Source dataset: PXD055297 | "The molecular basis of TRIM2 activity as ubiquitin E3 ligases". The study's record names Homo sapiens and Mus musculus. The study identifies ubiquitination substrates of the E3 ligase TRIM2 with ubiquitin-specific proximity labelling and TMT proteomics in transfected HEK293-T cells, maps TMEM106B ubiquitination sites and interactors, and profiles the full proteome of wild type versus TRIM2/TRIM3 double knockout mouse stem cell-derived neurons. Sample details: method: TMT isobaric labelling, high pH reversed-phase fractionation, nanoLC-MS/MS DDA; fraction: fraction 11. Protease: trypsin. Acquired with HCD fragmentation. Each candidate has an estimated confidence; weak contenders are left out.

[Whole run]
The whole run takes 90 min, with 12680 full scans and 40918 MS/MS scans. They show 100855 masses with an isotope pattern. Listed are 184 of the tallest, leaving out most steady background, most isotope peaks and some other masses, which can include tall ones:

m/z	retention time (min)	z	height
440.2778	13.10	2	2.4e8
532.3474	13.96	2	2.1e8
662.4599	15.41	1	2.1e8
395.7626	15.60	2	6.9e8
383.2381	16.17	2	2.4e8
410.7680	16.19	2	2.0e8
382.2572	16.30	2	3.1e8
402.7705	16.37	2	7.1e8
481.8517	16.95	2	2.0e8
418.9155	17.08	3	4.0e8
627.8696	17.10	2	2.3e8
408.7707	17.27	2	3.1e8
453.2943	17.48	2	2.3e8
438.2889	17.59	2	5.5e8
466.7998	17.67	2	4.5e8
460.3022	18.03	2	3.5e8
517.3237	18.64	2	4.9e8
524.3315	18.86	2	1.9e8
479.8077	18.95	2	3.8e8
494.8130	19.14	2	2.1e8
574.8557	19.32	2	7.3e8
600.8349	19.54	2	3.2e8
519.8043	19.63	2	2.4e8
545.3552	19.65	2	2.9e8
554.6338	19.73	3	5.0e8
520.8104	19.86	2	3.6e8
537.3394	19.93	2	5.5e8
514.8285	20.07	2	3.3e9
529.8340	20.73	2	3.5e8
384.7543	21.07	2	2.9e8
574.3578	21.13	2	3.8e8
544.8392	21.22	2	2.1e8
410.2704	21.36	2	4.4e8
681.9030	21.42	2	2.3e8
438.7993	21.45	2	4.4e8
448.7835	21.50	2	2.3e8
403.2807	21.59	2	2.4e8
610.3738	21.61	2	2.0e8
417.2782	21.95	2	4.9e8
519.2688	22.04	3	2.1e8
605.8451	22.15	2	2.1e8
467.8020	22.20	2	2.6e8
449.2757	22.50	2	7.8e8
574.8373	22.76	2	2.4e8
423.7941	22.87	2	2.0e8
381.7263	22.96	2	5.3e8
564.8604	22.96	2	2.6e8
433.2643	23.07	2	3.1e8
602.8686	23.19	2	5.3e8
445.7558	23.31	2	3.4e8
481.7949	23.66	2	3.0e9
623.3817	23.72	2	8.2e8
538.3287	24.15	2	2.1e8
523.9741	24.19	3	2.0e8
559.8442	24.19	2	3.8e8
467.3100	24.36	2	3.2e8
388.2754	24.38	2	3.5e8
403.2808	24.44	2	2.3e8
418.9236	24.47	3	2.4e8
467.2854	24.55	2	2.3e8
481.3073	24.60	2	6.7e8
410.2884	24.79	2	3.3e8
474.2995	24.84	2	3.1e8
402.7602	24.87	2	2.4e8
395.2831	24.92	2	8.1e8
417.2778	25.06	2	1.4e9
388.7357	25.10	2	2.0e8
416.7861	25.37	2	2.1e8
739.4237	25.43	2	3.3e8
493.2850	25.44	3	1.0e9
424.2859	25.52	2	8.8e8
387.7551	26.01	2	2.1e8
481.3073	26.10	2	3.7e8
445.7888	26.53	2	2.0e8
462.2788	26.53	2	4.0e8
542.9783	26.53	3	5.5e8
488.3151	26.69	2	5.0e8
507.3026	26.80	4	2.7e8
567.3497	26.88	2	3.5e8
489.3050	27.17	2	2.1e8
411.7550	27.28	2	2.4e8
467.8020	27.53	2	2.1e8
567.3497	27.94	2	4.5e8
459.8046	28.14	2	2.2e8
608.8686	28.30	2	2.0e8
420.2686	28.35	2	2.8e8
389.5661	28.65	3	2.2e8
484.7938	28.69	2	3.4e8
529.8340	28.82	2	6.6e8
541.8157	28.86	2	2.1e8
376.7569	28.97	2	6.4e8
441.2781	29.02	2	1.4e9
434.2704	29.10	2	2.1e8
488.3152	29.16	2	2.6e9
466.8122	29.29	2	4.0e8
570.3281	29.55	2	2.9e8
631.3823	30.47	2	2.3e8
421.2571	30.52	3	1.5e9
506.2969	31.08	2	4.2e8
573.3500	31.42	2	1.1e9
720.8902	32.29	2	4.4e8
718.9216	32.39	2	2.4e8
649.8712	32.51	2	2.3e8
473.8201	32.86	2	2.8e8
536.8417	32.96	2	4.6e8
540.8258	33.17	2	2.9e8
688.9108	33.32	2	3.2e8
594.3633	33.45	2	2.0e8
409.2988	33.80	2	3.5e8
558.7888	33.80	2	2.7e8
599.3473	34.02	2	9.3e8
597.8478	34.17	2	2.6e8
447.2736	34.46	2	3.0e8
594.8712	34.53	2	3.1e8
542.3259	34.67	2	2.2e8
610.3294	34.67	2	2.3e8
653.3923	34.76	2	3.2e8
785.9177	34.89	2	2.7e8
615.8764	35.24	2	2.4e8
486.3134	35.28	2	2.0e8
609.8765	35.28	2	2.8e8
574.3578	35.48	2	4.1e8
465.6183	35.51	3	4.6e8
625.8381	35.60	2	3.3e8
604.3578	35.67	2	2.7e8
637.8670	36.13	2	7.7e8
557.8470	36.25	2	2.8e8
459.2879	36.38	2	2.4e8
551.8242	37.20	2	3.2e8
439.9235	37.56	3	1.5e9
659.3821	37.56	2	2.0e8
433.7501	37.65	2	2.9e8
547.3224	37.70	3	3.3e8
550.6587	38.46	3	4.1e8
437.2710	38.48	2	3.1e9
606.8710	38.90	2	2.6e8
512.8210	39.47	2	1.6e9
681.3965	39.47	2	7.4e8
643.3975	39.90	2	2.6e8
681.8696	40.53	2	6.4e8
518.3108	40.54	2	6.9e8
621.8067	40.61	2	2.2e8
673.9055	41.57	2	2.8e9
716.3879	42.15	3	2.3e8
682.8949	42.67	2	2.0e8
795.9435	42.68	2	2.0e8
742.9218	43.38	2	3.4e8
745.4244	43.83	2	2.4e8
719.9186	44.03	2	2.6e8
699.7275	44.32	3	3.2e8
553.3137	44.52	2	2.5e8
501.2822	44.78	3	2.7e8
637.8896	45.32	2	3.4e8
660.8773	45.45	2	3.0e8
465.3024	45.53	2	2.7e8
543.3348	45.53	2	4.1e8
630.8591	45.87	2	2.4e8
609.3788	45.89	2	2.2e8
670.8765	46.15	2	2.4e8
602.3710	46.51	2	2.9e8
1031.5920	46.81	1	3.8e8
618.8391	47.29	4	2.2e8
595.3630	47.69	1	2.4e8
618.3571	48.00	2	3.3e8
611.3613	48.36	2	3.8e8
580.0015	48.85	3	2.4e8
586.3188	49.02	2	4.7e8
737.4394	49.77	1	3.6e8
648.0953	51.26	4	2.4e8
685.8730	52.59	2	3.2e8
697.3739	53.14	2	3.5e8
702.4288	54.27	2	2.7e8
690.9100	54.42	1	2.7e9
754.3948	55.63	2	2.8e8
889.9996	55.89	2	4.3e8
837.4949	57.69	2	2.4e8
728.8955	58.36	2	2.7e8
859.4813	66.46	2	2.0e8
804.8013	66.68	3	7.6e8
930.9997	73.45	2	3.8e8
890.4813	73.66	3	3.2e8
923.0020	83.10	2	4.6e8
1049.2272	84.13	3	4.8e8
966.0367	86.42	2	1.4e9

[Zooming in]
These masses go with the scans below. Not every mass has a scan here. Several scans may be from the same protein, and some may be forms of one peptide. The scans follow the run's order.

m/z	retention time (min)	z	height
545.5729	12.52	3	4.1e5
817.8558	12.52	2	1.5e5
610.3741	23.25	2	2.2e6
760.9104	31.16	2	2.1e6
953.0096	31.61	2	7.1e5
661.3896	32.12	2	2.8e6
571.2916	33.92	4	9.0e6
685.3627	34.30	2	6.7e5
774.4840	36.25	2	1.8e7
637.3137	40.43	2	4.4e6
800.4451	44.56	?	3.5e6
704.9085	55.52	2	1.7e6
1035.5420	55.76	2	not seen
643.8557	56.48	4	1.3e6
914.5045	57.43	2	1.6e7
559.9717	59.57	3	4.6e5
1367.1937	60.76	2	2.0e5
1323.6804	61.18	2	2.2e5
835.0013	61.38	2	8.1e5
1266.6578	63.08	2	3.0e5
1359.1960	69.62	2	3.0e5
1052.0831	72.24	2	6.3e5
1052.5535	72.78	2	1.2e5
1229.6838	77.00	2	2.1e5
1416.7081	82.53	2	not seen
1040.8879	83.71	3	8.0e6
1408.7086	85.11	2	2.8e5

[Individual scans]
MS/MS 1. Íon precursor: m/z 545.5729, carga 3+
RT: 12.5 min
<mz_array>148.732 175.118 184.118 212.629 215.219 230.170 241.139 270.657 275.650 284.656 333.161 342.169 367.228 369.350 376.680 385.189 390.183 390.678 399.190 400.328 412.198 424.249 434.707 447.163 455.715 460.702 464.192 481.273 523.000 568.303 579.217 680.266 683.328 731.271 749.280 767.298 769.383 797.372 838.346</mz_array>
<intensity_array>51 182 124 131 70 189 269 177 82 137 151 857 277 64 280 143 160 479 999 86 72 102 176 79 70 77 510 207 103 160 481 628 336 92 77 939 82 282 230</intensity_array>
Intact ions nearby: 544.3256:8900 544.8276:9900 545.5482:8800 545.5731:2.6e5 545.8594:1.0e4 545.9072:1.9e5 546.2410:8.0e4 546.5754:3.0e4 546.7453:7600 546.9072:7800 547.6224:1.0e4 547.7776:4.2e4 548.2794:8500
Matched peaks:
175.118  y1 +R
464.192  y3 +C[+57.0215]E
579.217  y4 +D
680.266  y5 +T
767.298  y6 +S
367.228  b1 +[+229.1629]-H
184.118  b1²⁺
424.249  b2 +G
212.629  b2²⁺
481.273  b3 +G
241.139  b3²⁺
568.303  b4 +S
284.656  b4²⁺
683.328  b5 +D
342.169  b5²⁺
797.372  b6 +N
399.190  b6²⁺
434.707  b7²⁺ +A
447.163  y3-NH3
749.280  y6-H2O
275.650  b4-H2O²⁺
333.161  b5-H2O²⁺
390.183  b6-H2O²⁺
390.678  b6-NH3²⁺
769.383  a6
230.170  cleaved tag
Matches:
1. [+229.1629]-HGGSDNASTDC[+57.0215]ER [very strong]
Source protein: Nardilysin (Nrdc, Q8BHG1)

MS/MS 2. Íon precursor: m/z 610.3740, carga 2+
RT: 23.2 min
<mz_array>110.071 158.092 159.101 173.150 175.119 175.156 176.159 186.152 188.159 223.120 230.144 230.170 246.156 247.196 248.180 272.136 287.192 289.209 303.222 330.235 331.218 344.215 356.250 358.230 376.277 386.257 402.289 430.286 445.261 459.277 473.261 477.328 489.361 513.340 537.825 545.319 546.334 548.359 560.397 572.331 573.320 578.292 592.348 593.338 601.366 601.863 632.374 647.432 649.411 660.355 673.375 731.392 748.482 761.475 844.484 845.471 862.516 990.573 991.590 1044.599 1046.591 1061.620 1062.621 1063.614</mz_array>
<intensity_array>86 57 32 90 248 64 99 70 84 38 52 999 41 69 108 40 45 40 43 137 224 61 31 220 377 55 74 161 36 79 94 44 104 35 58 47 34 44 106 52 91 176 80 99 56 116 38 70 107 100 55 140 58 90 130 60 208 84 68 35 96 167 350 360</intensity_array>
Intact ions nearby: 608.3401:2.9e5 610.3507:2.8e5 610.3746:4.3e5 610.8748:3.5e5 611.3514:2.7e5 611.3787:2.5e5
Matched peaks:
376.277  y1 +K[+229.1629]
489.361  y2 +L
560.397  y3 +A
647.432  y4 +S
761.475  y5 +N
862.516  y6 +T
358.230  b1 +[+229.1629]-Q
459.277  b2 +T
573.320  b3 +N
660.355  b4 +S
731.392  b5 +A
330.235  a1
601.366  precursor-H2O²⁺
601.863  precursor-NH3²⁺
230.170  cleaved tag
Matches:
1. [+229.1629]-QTNSALK[+229.1629] [very strong]
Source protein: REST corepressor 1 (Rcor1, Q8CFE3)

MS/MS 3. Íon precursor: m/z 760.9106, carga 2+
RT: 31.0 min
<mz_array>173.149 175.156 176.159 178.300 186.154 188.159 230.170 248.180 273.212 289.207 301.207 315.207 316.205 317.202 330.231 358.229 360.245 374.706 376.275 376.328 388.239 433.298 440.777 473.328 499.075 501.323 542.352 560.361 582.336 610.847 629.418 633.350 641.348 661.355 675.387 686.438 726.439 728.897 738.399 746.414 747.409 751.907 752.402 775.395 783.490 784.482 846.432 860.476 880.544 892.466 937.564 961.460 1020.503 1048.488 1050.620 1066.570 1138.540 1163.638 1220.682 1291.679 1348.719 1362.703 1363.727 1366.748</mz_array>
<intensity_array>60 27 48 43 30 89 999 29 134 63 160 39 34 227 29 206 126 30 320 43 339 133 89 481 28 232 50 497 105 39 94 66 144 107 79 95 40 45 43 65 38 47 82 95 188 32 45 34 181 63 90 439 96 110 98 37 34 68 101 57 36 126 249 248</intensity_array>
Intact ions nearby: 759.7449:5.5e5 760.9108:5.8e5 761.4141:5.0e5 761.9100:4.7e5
Matched peaks:
376.275  y1 +K[+229.1629]
473.328  y2 +P
560.361  y3 +S
675.387  y4 +D
1020.503  y7 +C[+57.0215]NA
317.202  b1 +[+229.1629]-S
388.239  b2 +A
501.323  b3 +L
661.355  b4 +C[+57.0215]
775.395  b5 +N
846.432  b6 +A
961.460  b7 +D
1048.488  b8 +S
542.352  y3-H2O
289.207  a1
360.245  a2
751.907  precursor-H2O²⁺
752.402  precursor-NH3²⁺
230.170  cleaved tag
Matches:
1. [+229.1629]-SALC[+57.0215]NADSPK[+229.1629] [very strong]
Source protein: Sister chromatid cohesion protein PDS5 homolog A (Pds5a, Q6A026)

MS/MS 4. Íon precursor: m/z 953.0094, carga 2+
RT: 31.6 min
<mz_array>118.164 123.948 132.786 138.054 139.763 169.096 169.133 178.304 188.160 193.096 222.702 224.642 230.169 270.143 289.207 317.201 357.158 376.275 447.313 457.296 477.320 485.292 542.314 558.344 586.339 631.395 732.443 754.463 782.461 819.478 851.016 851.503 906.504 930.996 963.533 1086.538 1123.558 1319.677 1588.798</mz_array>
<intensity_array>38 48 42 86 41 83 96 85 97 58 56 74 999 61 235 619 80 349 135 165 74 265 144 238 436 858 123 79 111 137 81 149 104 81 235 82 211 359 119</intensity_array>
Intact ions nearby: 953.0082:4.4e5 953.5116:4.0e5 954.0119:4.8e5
Matched peaks:
376.275  y1 +K[+229.1629]
447.313  y2 +A
631.395  y4 +PS
732.443  y5 +T
819.478  y6 +S
906.504  y7 +S
963.533  y8 +G
1123.558  y9 +C[+57.0215]
1319.677  y11 +PV
317.201  b1 +[+229.1629]-S
485.292  b3 +PA
586.339  b4 +T
782.461  b6 +PV
1086.538  b9 +C[+57.0215]GS
289.207  a1
457.296  a3
558.344  a4
754.463  a6
169.096  PA internal
270.143  PAT internal
357.158  PVC[+57.0215] internal
230.169  cleaved tag
Matches:
1. [+229.1629]-SPATPVC[+57.0215]GSSTPSAK[+229.1629] [very strong]
Source protein: Cell division cycle-associated protein 2 (Cdca2, Q14B71)

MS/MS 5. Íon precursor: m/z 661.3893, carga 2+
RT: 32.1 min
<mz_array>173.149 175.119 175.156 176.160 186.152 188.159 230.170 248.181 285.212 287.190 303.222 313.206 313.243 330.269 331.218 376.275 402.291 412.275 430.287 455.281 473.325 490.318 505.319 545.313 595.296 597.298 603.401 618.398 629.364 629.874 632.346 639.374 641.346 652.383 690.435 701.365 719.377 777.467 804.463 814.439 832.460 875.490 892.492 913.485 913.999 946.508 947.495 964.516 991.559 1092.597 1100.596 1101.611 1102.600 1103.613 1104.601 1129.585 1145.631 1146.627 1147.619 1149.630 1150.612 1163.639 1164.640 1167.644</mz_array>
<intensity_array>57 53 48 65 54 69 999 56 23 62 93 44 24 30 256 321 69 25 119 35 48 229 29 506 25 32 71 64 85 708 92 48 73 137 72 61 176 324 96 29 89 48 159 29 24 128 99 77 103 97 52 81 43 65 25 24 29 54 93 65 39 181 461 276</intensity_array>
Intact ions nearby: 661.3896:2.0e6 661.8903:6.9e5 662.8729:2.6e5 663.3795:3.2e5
Matched peaks:
376.275  y1 +K[+229.1629]
490.318  y2 +N
603.401  y3 +I
690.435  y4 +S
777.467  y5 +S
892.492  y6 +D
991.559  y7 +V
331.218  b1 +[+229.1629]-T
430.287  b2 +V
545.313  b3 +D
632.346  b4 +S
719.377  b5 +S
832.460  b6 +I
946.508  b7 +N
412.275  b2-H2O
701.365  b5-H2O
303.222  a1
402.291  a2
804.463  a6
652.383  precursor-H2O²⁺
230.170  cleaved tag
Matches:
1. [+229.1629]-TVDSSINK[+229.1629] [very strong]
Source protein: Activating transcription factor 7-interacting protein 1 (Atf7ip, Q7TT18)

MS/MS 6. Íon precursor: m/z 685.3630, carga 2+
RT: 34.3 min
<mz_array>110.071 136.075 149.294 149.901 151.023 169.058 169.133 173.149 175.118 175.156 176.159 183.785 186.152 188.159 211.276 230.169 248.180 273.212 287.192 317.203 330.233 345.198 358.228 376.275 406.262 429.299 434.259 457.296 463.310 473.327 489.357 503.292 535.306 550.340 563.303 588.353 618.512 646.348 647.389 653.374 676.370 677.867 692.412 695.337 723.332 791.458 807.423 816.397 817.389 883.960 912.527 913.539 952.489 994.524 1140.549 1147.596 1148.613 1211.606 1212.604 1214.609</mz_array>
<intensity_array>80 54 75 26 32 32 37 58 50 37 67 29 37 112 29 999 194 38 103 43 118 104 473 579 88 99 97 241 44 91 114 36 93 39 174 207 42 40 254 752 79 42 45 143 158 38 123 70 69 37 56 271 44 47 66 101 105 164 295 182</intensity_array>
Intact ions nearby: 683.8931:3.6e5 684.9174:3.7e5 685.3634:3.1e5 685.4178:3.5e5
Matched peaks:
376.275  y1 +K[+229.1629]
463.310  y2 +S
550.340  y3 +S
647.389  y4 +P
807.423  y5 +C[+57.0215]
287.192  b1 +[+229.1629]-G
434.259  b2 +F
563.303  b3 +E
723.332  b4 +C[+57.0215]
406.262  a2
535.306  a3
695.337  a4
230.169  cleaved tag
Matches:
1. [+229.1629]-GFEC[+57.0215]PSSK[+229.1629] [very strong]
Source protein: Cell division cycle-associated protein 2 (Cdca2, Q14B71)

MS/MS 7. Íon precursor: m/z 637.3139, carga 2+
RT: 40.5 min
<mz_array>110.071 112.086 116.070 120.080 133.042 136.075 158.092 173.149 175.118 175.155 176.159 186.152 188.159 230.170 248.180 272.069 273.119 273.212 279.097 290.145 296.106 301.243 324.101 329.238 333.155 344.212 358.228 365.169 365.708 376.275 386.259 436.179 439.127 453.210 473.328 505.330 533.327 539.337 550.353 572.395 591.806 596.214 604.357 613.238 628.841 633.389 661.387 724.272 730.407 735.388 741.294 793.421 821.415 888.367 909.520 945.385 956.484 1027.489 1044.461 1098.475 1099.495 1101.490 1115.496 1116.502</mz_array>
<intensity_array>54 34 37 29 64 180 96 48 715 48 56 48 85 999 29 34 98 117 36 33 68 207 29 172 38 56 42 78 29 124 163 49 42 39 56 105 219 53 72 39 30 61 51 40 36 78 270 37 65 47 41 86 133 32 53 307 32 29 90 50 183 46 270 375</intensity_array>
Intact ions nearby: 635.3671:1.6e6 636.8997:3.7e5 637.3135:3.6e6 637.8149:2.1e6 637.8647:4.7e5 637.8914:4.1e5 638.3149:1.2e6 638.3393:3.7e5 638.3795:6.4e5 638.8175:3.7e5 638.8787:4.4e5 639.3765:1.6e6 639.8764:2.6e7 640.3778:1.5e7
Matched peaks:
175.118  y1 +R
290.145  y2 +D
453.210  y3 +Y
613.238  y4 +C[+57.0215]
741.294  y5 +Q
888.367  y6 +F
945.385  y7 +G
329.238  b1 +[+229.1629]-V
386.259  b2 +G
533.327  b3 +F
661.387  b4 +Q
821.415  b5 +C[+57.0215]
158.092  y1-NH3
273.119  y2-NH3
436.179  y3-NH3
596.214  y4-NH3
724.272  y5-NH3
301.243  a1
505.330  a3
633.389  a4
793.421  a5
279.097  YD internal
296.106  C[+57.0215]Y-CO internal
324.101  C[+57.0215]Y internal
333.155  GFQ internal
439.127  C[+57.0215]YD internal
112.086  R-NH3 immonium
120.080  F immonium
133.042  C(cam) immonium
136.075  Y immonium
230.170  cleaved tag
Matches:
1. [+229.1629]-VGFQC[+57.0215]YDR [very strong]
Source protein: Phospholipid phosphatase-related protein type 3 (Plppr3, Q7TPB0)

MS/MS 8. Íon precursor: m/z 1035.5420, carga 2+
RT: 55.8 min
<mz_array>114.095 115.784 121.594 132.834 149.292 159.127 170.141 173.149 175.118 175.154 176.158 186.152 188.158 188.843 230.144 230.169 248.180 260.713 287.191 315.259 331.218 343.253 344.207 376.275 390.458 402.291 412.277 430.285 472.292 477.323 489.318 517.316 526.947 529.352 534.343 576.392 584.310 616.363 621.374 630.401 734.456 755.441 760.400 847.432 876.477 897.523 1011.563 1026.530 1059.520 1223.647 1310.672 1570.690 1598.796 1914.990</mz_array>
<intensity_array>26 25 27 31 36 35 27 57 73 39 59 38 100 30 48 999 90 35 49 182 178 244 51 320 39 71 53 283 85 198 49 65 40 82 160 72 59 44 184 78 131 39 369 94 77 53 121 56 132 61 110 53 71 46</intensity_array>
Matched peaks:
376.275  y1 +K[+229.1629]
477.323  y2 +T
534.343  y3 +G
621.374  y4 +S
734.456  y5 +L
897.523  y6 +Y
1011.563  y7 +N
1223.647  y9 +PD
1310.672  y10 +S
343.253  b1 +[+229.1629]-I
430.285  b2 +S
517.316  b3 +S
760.400  b5 +QD
847.432  b6 +S
1059.520  b8 +PD
412.277  b2-H2O
315.259  a1
402.291  a2
489.318  a3
1026.530  precursor-H2O²⁺
230.169  cleaved tag
Matches:
1. [+229.1629]-ISSQDSPDNYLSGTK[+229.1629] [very strong]
Source protein: Cell division cycle-associated protein 2 (Cdca2, Q14B71)

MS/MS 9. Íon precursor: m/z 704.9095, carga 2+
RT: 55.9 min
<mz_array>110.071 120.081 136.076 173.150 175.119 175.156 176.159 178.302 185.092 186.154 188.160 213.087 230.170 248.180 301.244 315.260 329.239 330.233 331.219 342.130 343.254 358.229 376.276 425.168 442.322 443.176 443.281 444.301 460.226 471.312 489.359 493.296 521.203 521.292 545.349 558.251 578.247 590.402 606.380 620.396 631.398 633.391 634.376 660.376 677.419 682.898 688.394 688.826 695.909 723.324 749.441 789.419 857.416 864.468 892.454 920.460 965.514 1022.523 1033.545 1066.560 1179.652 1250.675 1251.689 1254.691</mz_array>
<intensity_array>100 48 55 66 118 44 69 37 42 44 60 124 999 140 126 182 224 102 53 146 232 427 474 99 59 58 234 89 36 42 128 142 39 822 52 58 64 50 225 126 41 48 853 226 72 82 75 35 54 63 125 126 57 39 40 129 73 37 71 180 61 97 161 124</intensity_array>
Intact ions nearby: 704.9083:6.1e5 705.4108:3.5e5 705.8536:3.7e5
Matched peaks:
376.276  y1 +K[+229.1629]
489.359  y2 +I
620.396  y3 +M
749.441  y4 +E
864.468  y5 +D
965.514  y6 +T
1066.560  y7 +T
343.254  b1 +[+229.1629]-I
444.301  b2 +T
545.349  b3 +T
660.376  b4 +D
789.419  b5 +E
920.460  b6 +M
1033.545  b7 +I
315.260  a1
695.909  precursor-H2O²⁺
230.170  cleaved tag
Matches:
1. [+229.1629]-ITTDEMIK[+229.1629] [very strong]
Source protein: Sister chromatid cohesion protein PDS5 homolog A (Pds5a, Q6A026)

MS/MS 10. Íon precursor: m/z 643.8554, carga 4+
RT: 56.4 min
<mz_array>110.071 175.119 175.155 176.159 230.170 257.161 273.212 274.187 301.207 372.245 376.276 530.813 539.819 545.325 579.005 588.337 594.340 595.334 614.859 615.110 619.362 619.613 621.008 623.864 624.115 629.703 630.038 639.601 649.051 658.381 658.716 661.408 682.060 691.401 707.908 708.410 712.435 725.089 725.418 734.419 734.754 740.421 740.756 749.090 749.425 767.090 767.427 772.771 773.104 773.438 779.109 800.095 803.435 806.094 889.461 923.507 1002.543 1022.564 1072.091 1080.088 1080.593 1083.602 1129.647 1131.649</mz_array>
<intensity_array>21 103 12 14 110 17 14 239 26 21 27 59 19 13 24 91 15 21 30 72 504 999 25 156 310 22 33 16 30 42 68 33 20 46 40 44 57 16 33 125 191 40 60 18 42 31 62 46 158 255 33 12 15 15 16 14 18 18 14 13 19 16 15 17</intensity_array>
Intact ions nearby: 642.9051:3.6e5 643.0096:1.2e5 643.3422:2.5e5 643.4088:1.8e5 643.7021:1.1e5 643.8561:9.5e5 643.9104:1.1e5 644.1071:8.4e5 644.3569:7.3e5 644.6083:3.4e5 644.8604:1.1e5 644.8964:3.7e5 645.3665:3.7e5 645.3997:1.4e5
Matched peaks: none
Matches: unknown

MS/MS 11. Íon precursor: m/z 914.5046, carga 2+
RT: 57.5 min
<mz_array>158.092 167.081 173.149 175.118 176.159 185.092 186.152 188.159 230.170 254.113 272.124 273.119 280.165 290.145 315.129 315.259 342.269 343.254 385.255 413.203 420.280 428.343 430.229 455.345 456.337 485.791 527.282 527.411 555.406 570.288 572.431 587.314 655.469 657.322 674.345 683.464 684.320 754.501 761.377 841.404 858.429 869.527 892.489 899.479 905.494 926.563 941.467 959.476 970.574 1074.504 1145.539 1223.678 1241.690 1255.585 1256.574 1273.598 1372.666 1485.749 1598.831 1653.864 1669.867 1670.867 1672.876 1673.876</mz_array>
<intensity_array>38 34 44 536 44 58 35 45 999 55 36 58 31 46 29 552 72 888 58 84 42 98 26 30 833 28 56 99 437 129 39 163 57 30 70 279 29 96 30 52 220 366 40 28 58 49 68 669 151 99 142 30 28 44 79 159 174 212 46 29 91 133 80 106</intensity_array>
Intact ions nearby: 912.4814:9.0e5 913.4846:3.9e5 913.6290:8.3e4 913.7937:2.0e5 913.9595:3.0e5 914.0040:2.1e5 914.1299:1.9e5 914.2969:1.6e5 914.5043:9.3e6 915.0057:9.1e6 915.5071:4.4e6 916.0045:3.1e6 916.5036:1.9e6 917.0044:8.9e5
Matched peaks:
175.118  y1 +R
290.145  y2 +D
587.314  y5 +PSI
674.345  y6 +S
761.377  y7 +S
858.429  y8 +P
959.476  y9 +T
1074.504  y10 +D
1145.539  y11 +A
1273.598  y12 +Q
1372.666  y13 +V
1485.749  y14 +L
343.254  b1 +[+229.1629]-I
456.337  b2 +L
555.406  b3 +V
683.464  b4 +Q
754.501  b5 +A
869.527  b6 +D
970.574  b7 +T
1241.690  b10 +PSS
158.092  y1-NH3
273.119  y2-NH3
570.288  y5-NH3
657.322  y6-NH3
841.404  y8-NH3
941.467  y9-H2O
1255.585  y12-H2O
1256.574  y12-NH3
1223.678  b10-H2O
315.259  a1
428.343  a2
527.411  a3
655.469  a4
905.494  precursor-H2O²⁺
167.081  PS-H2O internal
185.092  PS internal
254.113  PSS-H2O internal
272.124  PSS internal
315.129  QAD internal
413.203  PSID internal
230.170  cleaved tag
Matches:
1. [+229.1629]-ILVQADTPSSPSIDR [very strong]
Source protein: Neural cell adhesion molecule 1 (Ncam1, P13595)

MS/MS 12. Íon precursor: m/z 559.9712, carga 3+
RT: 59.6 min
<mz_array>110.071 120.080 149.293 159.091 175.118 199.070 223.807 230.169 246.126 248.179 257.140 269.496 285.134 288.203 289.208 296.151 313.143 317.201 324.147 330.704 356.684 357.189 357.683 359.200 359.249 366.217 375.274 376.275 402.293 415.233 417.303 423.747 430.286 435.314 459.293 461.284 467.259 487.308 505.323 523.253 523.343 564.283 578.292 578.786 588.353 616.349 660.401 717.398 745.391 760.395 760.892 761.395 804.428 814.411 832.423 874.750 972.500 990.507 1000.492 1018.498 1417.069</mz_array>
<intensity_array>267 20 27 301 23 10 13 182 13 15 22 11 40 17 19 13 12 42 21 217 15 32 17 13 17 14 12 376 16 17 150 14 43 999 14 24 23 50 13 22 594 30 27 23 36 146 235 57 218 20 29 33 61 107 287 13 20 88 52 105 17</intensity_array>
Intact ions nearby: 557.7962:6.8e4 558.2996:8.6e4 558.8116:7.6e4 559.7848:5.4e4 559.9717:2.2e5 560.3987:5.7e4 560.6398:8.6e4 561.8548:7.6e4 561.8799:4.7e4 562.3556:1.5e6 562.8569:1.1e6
Matched peaks:
376.275  y1 +K[+229.1629]
523.343  y2 +F
660.401  y3 +H
330.704  y3²⁺
423.747  y4²⁺ +W
467.259  y5²⁺ +S
317.201  b1 +[+229.1629]-S
430.286  b2 +L
487.308  b3 +G
616.349  b4 +E
745.391  b5 +E
832.423  b6 +S
1018.498  b7 +W
359.249  y1-NH3
415.233  y4-NH3²⁺
814.411  b6-H2O
1000.492  b7-H2O
289.208  a1
402.293  a2
588.353  a4
717.398  a5
804.428  a6
990.507  a7
257.140  HF-CO internal
285.134  HF internal
296.151  WH-CO internal
324.147  WH internal
110.071  H immonium
120.080  F immonium
159.091  W immonium
230.169  cleaved tag
Matches:
1. [+229.1629]-SLGEESWHFK[+229.1629] [very strong]
Source protein: Neural cell adhesion molecule 1 (Ncam1, P13595)

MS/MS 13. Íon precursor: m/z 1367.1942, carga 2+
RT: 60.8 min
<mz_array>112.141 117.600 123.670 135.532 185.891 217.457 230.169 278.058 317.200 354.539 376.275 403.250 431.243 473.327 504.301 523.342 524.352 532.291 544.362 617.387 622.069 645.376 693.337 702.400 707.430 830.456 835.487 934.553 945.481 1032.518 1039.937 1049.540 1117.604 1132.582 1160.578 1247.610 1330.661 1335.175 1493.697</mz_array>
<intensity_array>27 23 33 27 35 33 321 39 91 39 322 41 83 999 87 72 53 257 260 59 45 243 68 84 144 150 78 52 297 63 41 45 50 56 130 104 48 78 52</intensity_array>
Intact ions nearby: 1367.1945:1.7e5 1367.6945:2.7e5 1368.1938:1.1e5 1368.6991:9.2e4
Matched peaks:
376.275  y1 +K[+229.1629]
473.327  y2 +P
544.362  y3 +A
707.430  y4 +Y
835.487  y5 +Q
934.553  y6 +V
317.200  b1 +[+229.1629]-S
431.243  b2 +N
532.291  b3 +T
645.376  b4 +I
702.400  b5 +G
830.456  b6 +Q
945.481  b7 +D
1032.518  b8 +S
1160.578  b9 +Q
1247.610  b10 +S
1493.697  b12-CH4SO
403.250  a2
504.301  a3
1132.582  a9
230.169  cleaved tag
Matches:
1. [+229.1629]-SNTIGQDSQSM[+15.9949]YLEVQYAPK[+229.1629] [very strong]
Source protein: a variant or close relative of Neural cell adhesion molecule 1 (Ncam1, P13595)

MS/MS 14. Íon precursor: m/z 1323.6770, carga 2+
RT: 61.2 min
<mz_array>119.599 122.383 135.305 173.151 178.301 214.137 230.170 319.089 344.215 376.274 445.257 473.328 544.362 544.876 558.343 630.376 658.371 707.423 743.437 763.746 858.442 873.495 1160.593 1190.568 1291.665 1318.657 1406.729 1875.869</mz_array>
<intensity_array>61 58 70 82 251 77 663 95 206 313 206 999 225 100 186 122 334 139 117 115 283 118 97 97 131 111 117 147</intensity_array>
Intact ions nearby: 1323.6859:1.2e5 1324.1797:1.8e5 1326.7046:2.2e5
Against scan 13, this peptide measures about 87.03 Da lighter. Shared peaks include scan 13's y1, y2, y3 and y4. Moved by the same mass: that scan's b2 to 344.215 (b1 here), b3 to 445.257 (b2 here), b4 to 558.343 (b3 here), b6 to 743.437 (b5 here), b7 to 858.442 (b6 here).
Matched peaks:
376.274  y1 +K[+229.1629]
473.328  y2 +P
544.362  y3 +A
707.423  y4 +Y
344.215  b1 +[+229.1629]-N
445.257  b2 +T
558.343  b3 +I
743.437  b5 +GQ
858.442  b6 +D
1160.593  b9 +SQS
230.170  cleaved tag
Matches:
1. [+229.1629]-NTIGQDSQSM[+15.9949]YLEVQYAPK[+229.1629] [very strong]
Source protein: a variant or close relative of Neural cell adhesion molecule 1 (Ncam1, P13595)

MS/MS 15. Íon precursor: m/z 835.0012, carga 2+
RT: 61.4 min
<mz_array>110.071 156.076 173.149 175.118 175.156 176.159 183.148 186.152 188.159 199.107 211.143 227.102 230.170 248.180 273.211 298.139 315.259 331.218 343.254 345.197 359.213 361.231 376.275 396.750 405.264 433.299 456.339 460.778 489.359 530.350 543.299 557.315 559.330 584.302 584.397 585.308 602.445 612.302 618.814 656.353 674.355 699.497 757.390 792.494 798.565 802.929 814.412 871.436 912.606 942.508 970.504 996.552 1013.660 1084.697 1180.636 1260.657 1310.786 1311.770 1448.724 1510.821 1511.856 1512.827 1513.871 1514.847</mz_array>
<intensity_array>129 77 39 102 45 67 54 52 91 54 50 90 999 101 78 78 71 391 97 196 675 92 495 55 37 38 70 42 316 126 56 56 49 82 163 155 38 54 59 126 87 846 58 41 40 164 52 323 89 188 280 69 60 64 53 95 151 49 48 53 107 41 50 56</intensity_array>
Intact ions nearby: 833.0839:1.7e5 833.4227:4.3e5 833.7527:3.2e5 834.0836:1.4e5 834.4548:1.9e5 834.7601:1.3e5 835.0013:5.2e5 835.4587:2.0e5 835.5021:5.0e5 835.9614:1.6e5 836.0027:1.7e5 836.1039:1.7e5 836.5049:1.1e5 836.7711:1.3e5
Matched peaks:
376.275  y1 +K[+229.1629]
489.359  y2 +L
602.445  y3 +I
699.497  y4 +P
798.565  y5 +V
912.606  y7 +GG
1013.660  y8 +T
1084.697  y9 +A
1310.786  y11 +PE
359.213  b1 +[+229.1629]-E
585.308  b3 +PE
757.390  b5 +AT
814.412  b6 +G
871.436  b7 +G
970.504  b8 +V
1180.636  b10 +PI
331.218  a1
557.315  a3
942.508  a8
183.148  PI-CO internal
199.107  PE-CO internal
211.143  PI internal
227.102  PE internal
298.139  PEA internal
230.170  cleaved tag
Matches:
1. [+229.1629]-EPEATGGVPILK[+229.1629] [very strong]
Source protein: Neural cell adhesion molecule 1 (Ncam1, P13595)

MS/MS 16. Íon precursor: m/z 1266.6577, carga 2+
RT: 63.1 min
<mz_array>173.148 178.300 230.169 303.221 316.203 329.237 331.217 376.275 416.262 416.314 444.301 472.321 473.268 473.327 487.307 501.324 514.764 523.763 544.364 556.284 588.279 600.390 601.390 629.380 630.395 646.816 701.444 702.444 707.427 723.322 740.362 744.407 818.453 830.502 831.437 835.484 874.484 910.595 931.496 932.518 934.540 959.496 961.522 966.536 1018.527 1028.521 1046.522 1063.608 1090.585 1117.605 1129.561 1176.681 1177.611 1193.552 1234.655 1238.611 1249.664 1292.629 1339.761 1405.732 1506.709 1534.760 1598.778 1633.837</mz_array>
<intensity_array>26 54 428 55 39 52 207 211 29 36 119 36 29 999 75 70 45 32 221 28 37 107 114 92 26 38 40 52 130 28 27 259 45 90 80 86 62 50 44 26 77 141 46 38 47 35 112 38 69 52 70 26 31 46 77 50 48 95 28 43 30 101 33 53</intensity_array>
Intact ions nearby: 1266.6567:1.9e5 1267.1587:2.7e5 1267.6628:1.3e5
Against scan 14, this peptide measures about 114.04 Da lighter. Shared peaks include scan 14's y1, y2, y3 and y4. Shifted by that mass: that scan's b2 to 331.217 (b1 here), b3 to 444.301 (b2 here), b6 to 744.407 (b5 here).
Matched peaks:
376.275  y1 +K[+229.1629]
473.327  y2 +P
544.364  y3 +A
707.427  y4 +Y
835.484  y5 +Q
1176.681  y8 +LEV
331.217  b1 +[+229.1629]-T
444.301  b2 +I
501.324  b3 +G
629.380  b4 +Q
744.407  b5 +D
831.437  b6 +S
959.496  b7 +Q
1046.522  b8 +S
818.453  y5-NH3
1028.521  b8-H2O
1129.561  b9-CH4SO
1292.629  b10-CH4SO
1534.760  b12-CH4SO
303.221  a1
931.496  a7
1018.527  a8
1234.655  precursor-CH4SO²⁺
230.169  cleaved tag
Matches:
1. [+229.1629]-TIGQDSQSM[+15.9949]YLEVQYAPK[+229.1629] [very strong]
Source protein: a variant or close relative of Neural cell adhesion molecule 1 (Ncam1, P13595)

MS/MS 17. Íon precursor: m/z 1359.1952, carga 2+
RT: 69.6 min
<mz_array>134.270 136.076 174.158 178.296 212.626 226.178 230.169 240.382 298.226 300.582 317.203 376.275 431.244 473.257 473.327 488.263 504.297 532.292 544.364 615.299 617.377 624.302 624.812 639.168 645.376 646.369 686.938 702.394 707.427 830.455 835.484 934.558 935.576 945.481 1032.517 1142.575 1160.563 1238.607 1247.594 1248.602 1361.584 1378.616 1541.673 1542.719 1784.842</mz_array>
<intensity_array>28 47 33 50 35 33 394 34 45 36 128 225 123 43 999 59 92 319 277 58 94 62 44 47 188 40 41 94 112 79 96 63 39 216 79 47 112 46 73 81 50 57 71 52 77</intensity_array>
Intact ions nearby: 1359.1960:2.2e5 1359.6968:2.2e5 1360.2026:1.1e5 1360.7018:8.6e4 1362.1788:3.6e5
Compared with scan 13, the neutral mass is about 16.00 Da lighter. Recurring here: that scan's b9, b10, y1, y2, y3, y4, y5 and y6.
Matched peaks:
376.275  y1 +K[+229.1629]
473.327  y2 +P
544.364  y3 +A
707.427  y4 +Y
835.484  y5 +Q
934.558  y6 +V
317.203  b1 +[+229.1629]-S
431.244  b2 +N
532.292  b3 +T
645.376  b4 +I
702.394  b5 +G
830.455  b6 +Q
945.481  b7 +D
1032.517  b8 +S
1160.563  b9 +Q
1247.594  b10 +S
504.297  a3
617.377  a4
136.076  Y immonium
230.169  cleaved tag
1248.602  b10 isotope
Matches:
1. [+229.1629]-SNTIGQDSQSMYLEVQYAPK[+229.1629] [very strong]
Source protein: a variant or close relative of Neural cell adhesion molecule 1 (Ncam1, P13595)

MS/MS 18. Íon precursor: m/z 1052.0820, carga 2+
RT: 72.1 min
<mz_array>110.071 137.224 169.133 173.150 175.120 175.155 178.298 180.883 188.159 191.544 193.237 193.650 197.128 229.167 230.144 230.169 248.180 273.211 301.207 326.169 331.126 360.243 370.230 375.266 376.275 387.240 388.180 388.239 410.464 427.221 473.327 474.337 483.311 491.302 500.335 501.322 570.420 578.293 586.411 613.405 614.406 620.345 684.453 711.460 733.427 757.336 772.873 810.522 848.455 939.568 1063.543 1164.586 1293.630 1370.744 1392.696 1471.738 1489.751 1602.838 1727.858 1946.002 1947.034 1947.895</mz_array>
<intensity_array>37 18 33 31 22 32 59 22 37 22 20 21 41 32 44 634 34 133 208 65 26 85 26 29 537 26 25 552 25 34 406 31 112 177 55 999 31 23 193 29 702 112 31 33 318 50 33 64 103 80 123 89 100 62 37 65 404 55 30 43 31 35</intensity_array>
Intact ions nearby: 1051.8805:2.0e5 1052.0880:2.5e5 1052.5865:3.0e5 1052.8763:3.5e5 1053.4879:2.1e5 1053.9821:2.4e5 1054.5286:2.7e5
Matched peaks:
376.275  y1 +K[+229.1629]
491.302  y2 +D
620.345  y3 +E
733.427  y4 +L
848.455  y5 +D
1063.543  y7 +SQ
1164.586  y8 +T
1293.630  y9 +E
1392.696  y10 +V
1489.751  y11 +P
1602.838  y12 +L
301.207  b1 +[+229.1629]-A
388.239  b2 +S
501.322  b3 +L
614.406  b4 +L
711.460  b5 +P
810.522  b6 +V
939.568  b7 +E
1370.744  b11
1471.738  y11-H2O
370.230  b2-H2O
483.311  b3-H2O
273.211  a1
360.243  a2
473.327  a3
586.411  a4
169.133  PV-CO internal
197.128  PV internal
326.169  PVE internal
331.126  SQD internal
230.169  cleaved tag
Matches:
1. [+229.1629]-ASLLPVETSQDLEDK[+229.1629] [very strong]
Source protein: Activating transcription factor 7-interacting protein 1 (Atf7ip, Q7TT18)

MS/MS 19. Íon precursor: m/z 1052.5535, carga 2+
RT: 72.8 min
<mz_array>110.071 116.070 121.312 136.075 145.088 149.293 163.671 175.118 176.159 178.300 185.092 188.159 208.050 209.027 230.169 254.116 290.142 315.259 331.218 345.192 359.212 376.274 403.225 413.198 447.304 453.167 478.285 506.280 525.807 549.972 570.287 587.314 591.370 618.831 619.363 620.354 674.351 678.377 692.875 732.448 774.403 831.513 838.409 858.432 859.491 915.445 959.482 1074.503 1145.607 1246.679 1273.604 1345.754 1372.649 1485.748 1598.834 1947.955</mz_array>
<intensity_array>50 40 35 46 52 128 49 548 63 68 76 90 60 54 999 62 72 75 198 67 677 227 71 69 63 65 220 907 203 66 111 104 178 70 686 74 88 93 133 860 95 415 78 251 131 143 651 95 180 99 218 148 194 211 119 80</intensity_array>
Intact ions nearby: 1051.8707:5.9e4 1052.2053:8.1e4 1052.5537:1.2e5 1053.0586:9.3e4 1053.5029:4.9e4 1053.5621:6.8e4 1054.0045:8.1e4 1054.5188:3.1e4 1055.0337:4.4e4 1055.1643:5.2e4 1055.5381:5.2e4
Relative to scan 11, this peptide measures about 276.10 Da heavier. The peaks in common include that scan's y5, y6, y8, y9, y10, y12, y13 and y14. Moved by the same mass: scan 11's b1 to 619.363 (b3 here), b2 to 732.448 (b4 here), b3 to 831.513 (b5 here), b7 to 1246.679 (b9 here).
Matched peaks:
175.118  y1 +R
290.142  y2 +D
403.225  y3 +I
587.314  y5 +PS
674.351  y6 +S
858.432  y8 +PS
959.482  y9 +T
1074.503  y10 +D
1273.604  y12 +QA
1372.649  y13 +V
1485.748  y14 +L
1598.834  y15 +I
359.212  b1 +[+229.1629]-E
506.280  b2 +F
619.363  b3 +I
732.448  b4 +L
831.513  b5 +V
1246.679  b9
570.287  y5-NH3
331.218  a1
478.285  a2
591.370  a3
185.092  PS internal
230.169  cleaved tag
Matches:
1. [+229.1629]-EFILVQADTPSSPSIDR [strong]
Source protein: Neural cell adhesion molecule 1 (Ncam1, P13595)

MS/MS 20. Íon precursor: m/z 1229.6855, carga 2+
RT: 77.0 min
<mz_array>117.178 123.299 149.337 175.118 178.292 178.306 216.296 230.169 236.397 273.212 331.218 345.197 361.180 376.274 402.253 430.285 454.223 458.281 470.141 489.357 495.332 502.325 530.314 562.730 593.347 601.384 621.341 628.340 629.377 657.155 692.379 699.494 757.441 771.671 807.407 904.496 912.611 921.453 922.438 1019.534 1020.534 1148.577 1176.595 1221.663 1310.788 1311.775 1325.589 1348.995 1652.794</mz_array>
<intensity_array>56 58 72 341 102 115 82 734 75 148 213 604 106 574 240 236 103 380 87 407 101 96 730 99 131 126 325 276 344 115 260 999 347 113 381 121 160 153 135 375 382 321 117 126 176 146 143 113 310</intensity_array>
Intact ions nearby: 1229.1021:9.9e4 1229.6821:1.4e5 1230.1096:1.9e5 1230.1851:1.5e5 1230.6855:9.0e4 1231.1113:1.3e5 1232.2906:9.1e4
Against scan 15, the neutral mass is about 789.37 Da heavier. Shared peaks include that scan's y1, y2, y4, y7 and y11. Moved by the same mass: that scan's b1 to 1148.577 (b8 here).
Matched peaks:
376.274  y1 +K[+229.1629]
489.357  y2 +L
699.494  y4 +PI
912.611  y7 +GGV
1310.788  y11
331.218  b1 +[+229.1629]-T
402.253  b2 +A
530.314  b3 +Q
629.377  b4 +V
757.441  b5 +Q
904.496  b6 +F
1019.534  b7 +D
1148.577  b8 +E
1020.534  y17-NH3²⁺
502.325  a3
601.384  a4
230.169  cleaved tag
Matches:
1. [+229.1629]-TAQVQFDEPEATGGVPILK[+229.1629] [very strong]
Source protein: Neural cell adhesion molecule 1 (Ncam1, P13595)

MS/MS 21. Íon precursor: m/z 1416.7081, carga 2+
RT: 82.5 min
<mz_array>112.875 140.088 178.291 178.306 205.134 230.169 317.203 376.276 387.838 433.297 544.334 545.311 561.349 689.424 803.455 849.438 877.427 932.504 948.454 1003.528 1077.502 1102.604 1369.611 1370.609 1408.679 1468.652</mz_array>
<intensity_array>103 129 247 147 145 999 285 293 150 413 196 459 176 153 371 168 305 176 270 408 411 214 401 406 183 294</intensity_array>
Matched peaks:
376.276  y1 +K[+229.1629]
433.297  y2 +G
561.349  y3 +Q
689.424  y4 +Q
803.455  y5 +N
932.504  y6 +E
1003.528  y7 +A
1102.604  y8 +V
317.203  b1 +[+229.1629]-S
545.311  b3 +LD
877.427  b5 +W[+31.9898]N
948.454  b6 +A
1077.502  b7 +E
1369.611  b9 +YE
1468.652  b10 +V
544.334  y3-NH3
230.169  cleaved tag
1370.609  b9 isotope
Matches:
1. [+229.1629]-SLDW[+31.9898]NAEYEVYVVAENQQGK[+229.1629] [strong]
Source protein: Neural cell adhesion molecule 1 (Ncam1, P13595)

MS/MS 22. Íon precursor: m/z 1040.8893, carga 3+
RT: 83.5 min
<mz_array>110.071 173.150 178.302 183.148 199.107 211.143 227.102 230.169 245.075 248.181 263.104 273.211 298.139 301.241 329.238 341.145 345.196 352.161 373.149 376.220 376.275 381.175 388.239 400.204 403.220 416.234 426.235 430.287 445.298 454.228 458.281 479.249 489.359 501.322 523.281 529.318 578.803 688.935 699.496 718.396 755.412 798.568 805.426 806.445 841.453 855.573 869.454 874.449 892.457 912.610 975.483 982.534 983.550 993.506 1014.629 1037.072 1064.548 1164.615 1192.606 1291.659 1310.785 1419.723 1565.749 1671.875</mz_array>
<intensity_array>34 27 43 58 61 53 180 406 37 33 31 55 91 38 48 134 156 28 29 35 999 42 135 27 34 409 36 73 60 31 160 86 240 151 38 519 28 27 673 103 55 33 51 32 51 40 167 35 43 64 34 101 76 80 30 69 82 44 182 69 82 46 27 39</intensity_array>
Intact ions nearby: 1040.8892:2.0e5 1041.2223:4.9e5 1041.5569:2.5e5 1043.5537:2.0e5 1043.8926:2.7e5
Against scan 20, this peptide measures about 662.29 Da heavier. The peaks in common include that scan's y1, y2, y4, y7 and y11. Moved by the same mass: that scan's b1 to 993.506 (b7 here), b2 to 1064.548 (b8 here), b3 to 1192.606 (b9 here), b4 to 1291.659 (b10 here), b5 to 1419.723 (b11 here).
Matched peaks:
376.275  y1 +K[+229.1629]
489.359  y2 +L
699.496  y4 +PI
798.568  y5 +V
855.573  y6 +G
912.610  y7 +G
1310.785  y11
329.238  b1 +[+229.1629]-V
458.281  b2 +E
718.396  b4 +PY
805.426  b5 +S
892.457  b6 +S
993.506  b7 +T
1064.548  b8 +A
1192.606  b9 +Q
1291.659  b10 +V
1419.723  b11 +Q
874.449  b6-H2O
301.241  a1
430.287  a2
1164.615  a9
183.148  PI-CO internal
199.107  EP-CO internal
211.143  PI internal
227.102  EP internal
245.075  DE internal
263.104  FD internal
298.139  PEA internal
230.169  cleaved tag
Matches:
1. [+229.1629]-VEPYSSTAQVQFDEPEATGGVPILK[+229.1629] [very strong]
Source protein: Neural cell adhesion molecule 1 (Ncam1, P13595)

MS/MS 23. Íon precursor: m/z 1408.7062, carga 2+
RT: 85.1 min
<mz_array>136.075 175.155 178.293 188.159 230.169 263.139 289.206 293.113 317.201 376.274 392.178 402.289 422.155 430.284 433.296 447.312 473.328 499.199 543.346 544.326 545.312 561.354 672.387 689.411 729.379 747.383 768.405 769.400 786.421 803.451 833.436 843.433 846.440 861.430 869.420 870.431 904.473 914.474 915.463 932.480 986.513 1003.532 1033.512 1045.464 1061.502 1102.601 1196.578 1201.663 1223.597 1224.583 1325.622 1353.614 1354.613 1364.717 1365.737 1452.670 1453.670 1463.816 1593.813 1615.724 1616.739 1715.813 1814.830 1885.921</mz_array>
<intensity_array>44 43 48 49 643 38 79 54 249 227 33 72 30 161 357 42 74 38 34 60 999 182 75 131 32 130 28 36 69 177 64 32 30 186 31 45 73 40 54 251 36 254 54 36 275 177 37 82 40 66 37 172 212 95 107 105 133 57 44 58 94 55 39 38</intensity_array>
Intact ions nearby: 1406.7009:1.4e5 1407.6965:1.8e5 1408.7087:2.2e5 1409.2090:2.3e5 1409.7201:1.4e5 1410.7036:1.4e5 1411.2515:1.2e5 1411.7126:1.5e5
Compared with scan 21, this peptide measures about 16.00 Da lighter. Recurring here: that scan's b3, y1, y2, y3, y4, y5, y7 and y8. Shifted by that mass: scan 21's b5 to 861.430, b7 to 1061.502, b9 to 1353.614, b10 to 1452.670.
Matched peaks:
376.274  y1 +K[+229.1629]
433.296  y2 +G
561.354  y3 +Q
689.411  y4 +Q
803.451  y5 +N
1003.532  y7 +AE
1102.601  y8 +V
1201.663  y9 +V
1364.717  y10 +Y
1463.816  y11 +V
317.201  b1 +[+229.1629]-S
430.284  b2 +L
545.312  b3 +D
747.383  b4 +W[+15.9949]
861.430  b5 +N
932.480  b6 +A
1061.502  b7 +E
1224.583  b8 +Y
1353.614  b9 +E
1452.670  b10 +V
1615.724  b11 +Y
543.346  y3-H2O
544.326  y3-NH3
672.387  y4-NH3
786.421  y5-NH3
915.463  y6-NH3
986.513  y7-NH3
729.379  b4-H2O
289.206  a1
402.289  a2
833.436  a5
904.473  a6
1033.512  a7
1196.578  a8
1325.622  a9
263.139  VY internal
293.113  EY internal
392.178  YEV internal
422.155  EYE internal
136.075  Y immonium
230.169  cleaved tag
1354.613  b9 isotope
1453.670  b10 isotope
1616.739  b11 isotope
Matches:
1. [+229.1629]-SLDW[+15.9949]NAEYEVYVVAENQQGK[+229.1629] [strong]
Source protein: Neural cell adhesion molecule 1 (Ncam1, P13595)

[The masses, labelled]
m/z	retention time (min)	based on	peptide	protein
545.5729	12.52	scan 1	[+229.1629]-HGGSDNASTDC[+57.0215]ER	Nrdc
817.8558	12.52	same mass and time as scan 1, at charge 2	[+229.1629]-HGGSDNASTDC[+57.0215]ER	Nrdc
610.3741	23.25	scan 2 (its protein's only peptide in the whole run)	[+229.1629]-QTNSALK[+229.1629]	Rcor1 (rests on one peptide)
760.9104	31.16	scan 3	[+229.1629]-SALC[+57.0215]NADSPK[+229.1629]	Pds5a
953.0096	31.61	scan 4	[+229.1629]-SPATPVC[+57.0215]GSSTPSAK[+229.1629]	Cdca2
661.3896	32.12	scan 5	[+229.1629]-TVDSSINK[+229.1629]	Atf7ip
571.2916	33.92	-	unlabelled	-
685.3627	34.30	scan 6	[+229.1629]-GFEC[+57.0215]PSSK[+229.1629]	Cdca2
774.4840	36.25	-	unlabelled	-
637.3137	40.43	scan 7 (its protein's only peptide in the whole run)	[+229.1629]-VGFQC[+57.0215]YDR	Plppr3 (rests on one peptide)
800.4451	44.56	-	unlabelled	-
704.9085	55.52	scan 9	[+229.1629]-ITTDEMIK[+229.1629]	Pds5a
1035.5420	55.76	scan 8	[+229.1629]-ISSQDSPDNYLSGTK[+229.1629]	Cdca2
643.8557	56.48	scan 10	unlabelled	-
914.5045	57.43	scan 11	[+229.1629]-ILVQADTPSSPSIDR	Ncam1
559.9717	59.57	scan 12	[+229.1629]-SLGEESWHFK[+229.1629]	Ncam1
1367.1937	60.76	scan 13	[+229.1629]-SNTIGQDSQSM[+15.9949]YLEVQYAPK[+229.1629]	a variant or close relative of Ncam1
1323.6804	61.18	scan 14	[+229.1629]-NTIGQDSQSM[+15.9949]YLEVQYAPK[+229.1629]	a variant or close relative of Ncam1
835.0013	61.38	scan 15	[+229.1629]-EPEATGGVPILK[+229.1629]	Ncam1
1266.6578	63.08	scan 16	[+229.1629]-TIGQDSQSM[+15.9949]YLEVQYAPK[+229.1629]	a variant or close relative of Ncam1
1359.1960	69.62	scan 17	[+229.1629]-SNTIGQDSQSMYLEVQYAPK[+229.1629]	a variant or close relative of Ncam1
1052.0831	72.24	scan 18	[+229.1629]-ASLLPVETSQDLEDK[+229.1629]	Atf7ip
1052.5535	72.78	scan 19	[+229.1629]-EFILVQADTPSSPSIDR	Ncam1
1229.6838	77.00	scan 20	[+229.1629]-TAQVQFDEPEATGGVPILK[+229.1629]	Ncam1
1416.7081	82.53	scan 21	[+229.1629]-SLDW[+31.9898]NAEYEVYVVAENQQGK[+229.1629]	Ncam1
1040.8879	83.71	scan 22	[+229.1629]-VEPYSSTAQVQFDEPEATGGVPILK[+229.1629]	Ncam1
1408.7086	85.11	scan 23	[+229.1629]-SLDW[+15.9949]NAEYEVYVVAENQQGK[+229.1629]	Ncam1

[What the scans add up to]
- Scans 3 and 9: 2 peptides of Sister chromatid cohesion protein PDS5 homolog A (Pds5a, Q6A026). These scans cover residues 35-42 and 1089-1098 of its 1332 residues.
- Scans 4, 6 and 8: 3 peptides of Cell division cycle-associated protein 2 (Cdca2, Q14B71). These scans cover residues 205-219, 306-320 and 908-915 of its 982 residues.
- Scans 5 and 18: 2 peptides of Activating transcription factor 7-interacting protein 1 (Atf7ip, Q7TT18). These scans cover residues 493-507 and 975-982 of its 1306 residues.
- Scans 11, 12, 13, 14, 15, 16, 17, 19, 20, 21, 22 and 23: 10 peptides of Neural cell adhesion molecule 1 (Ncam1, P13595) or of its close relatives.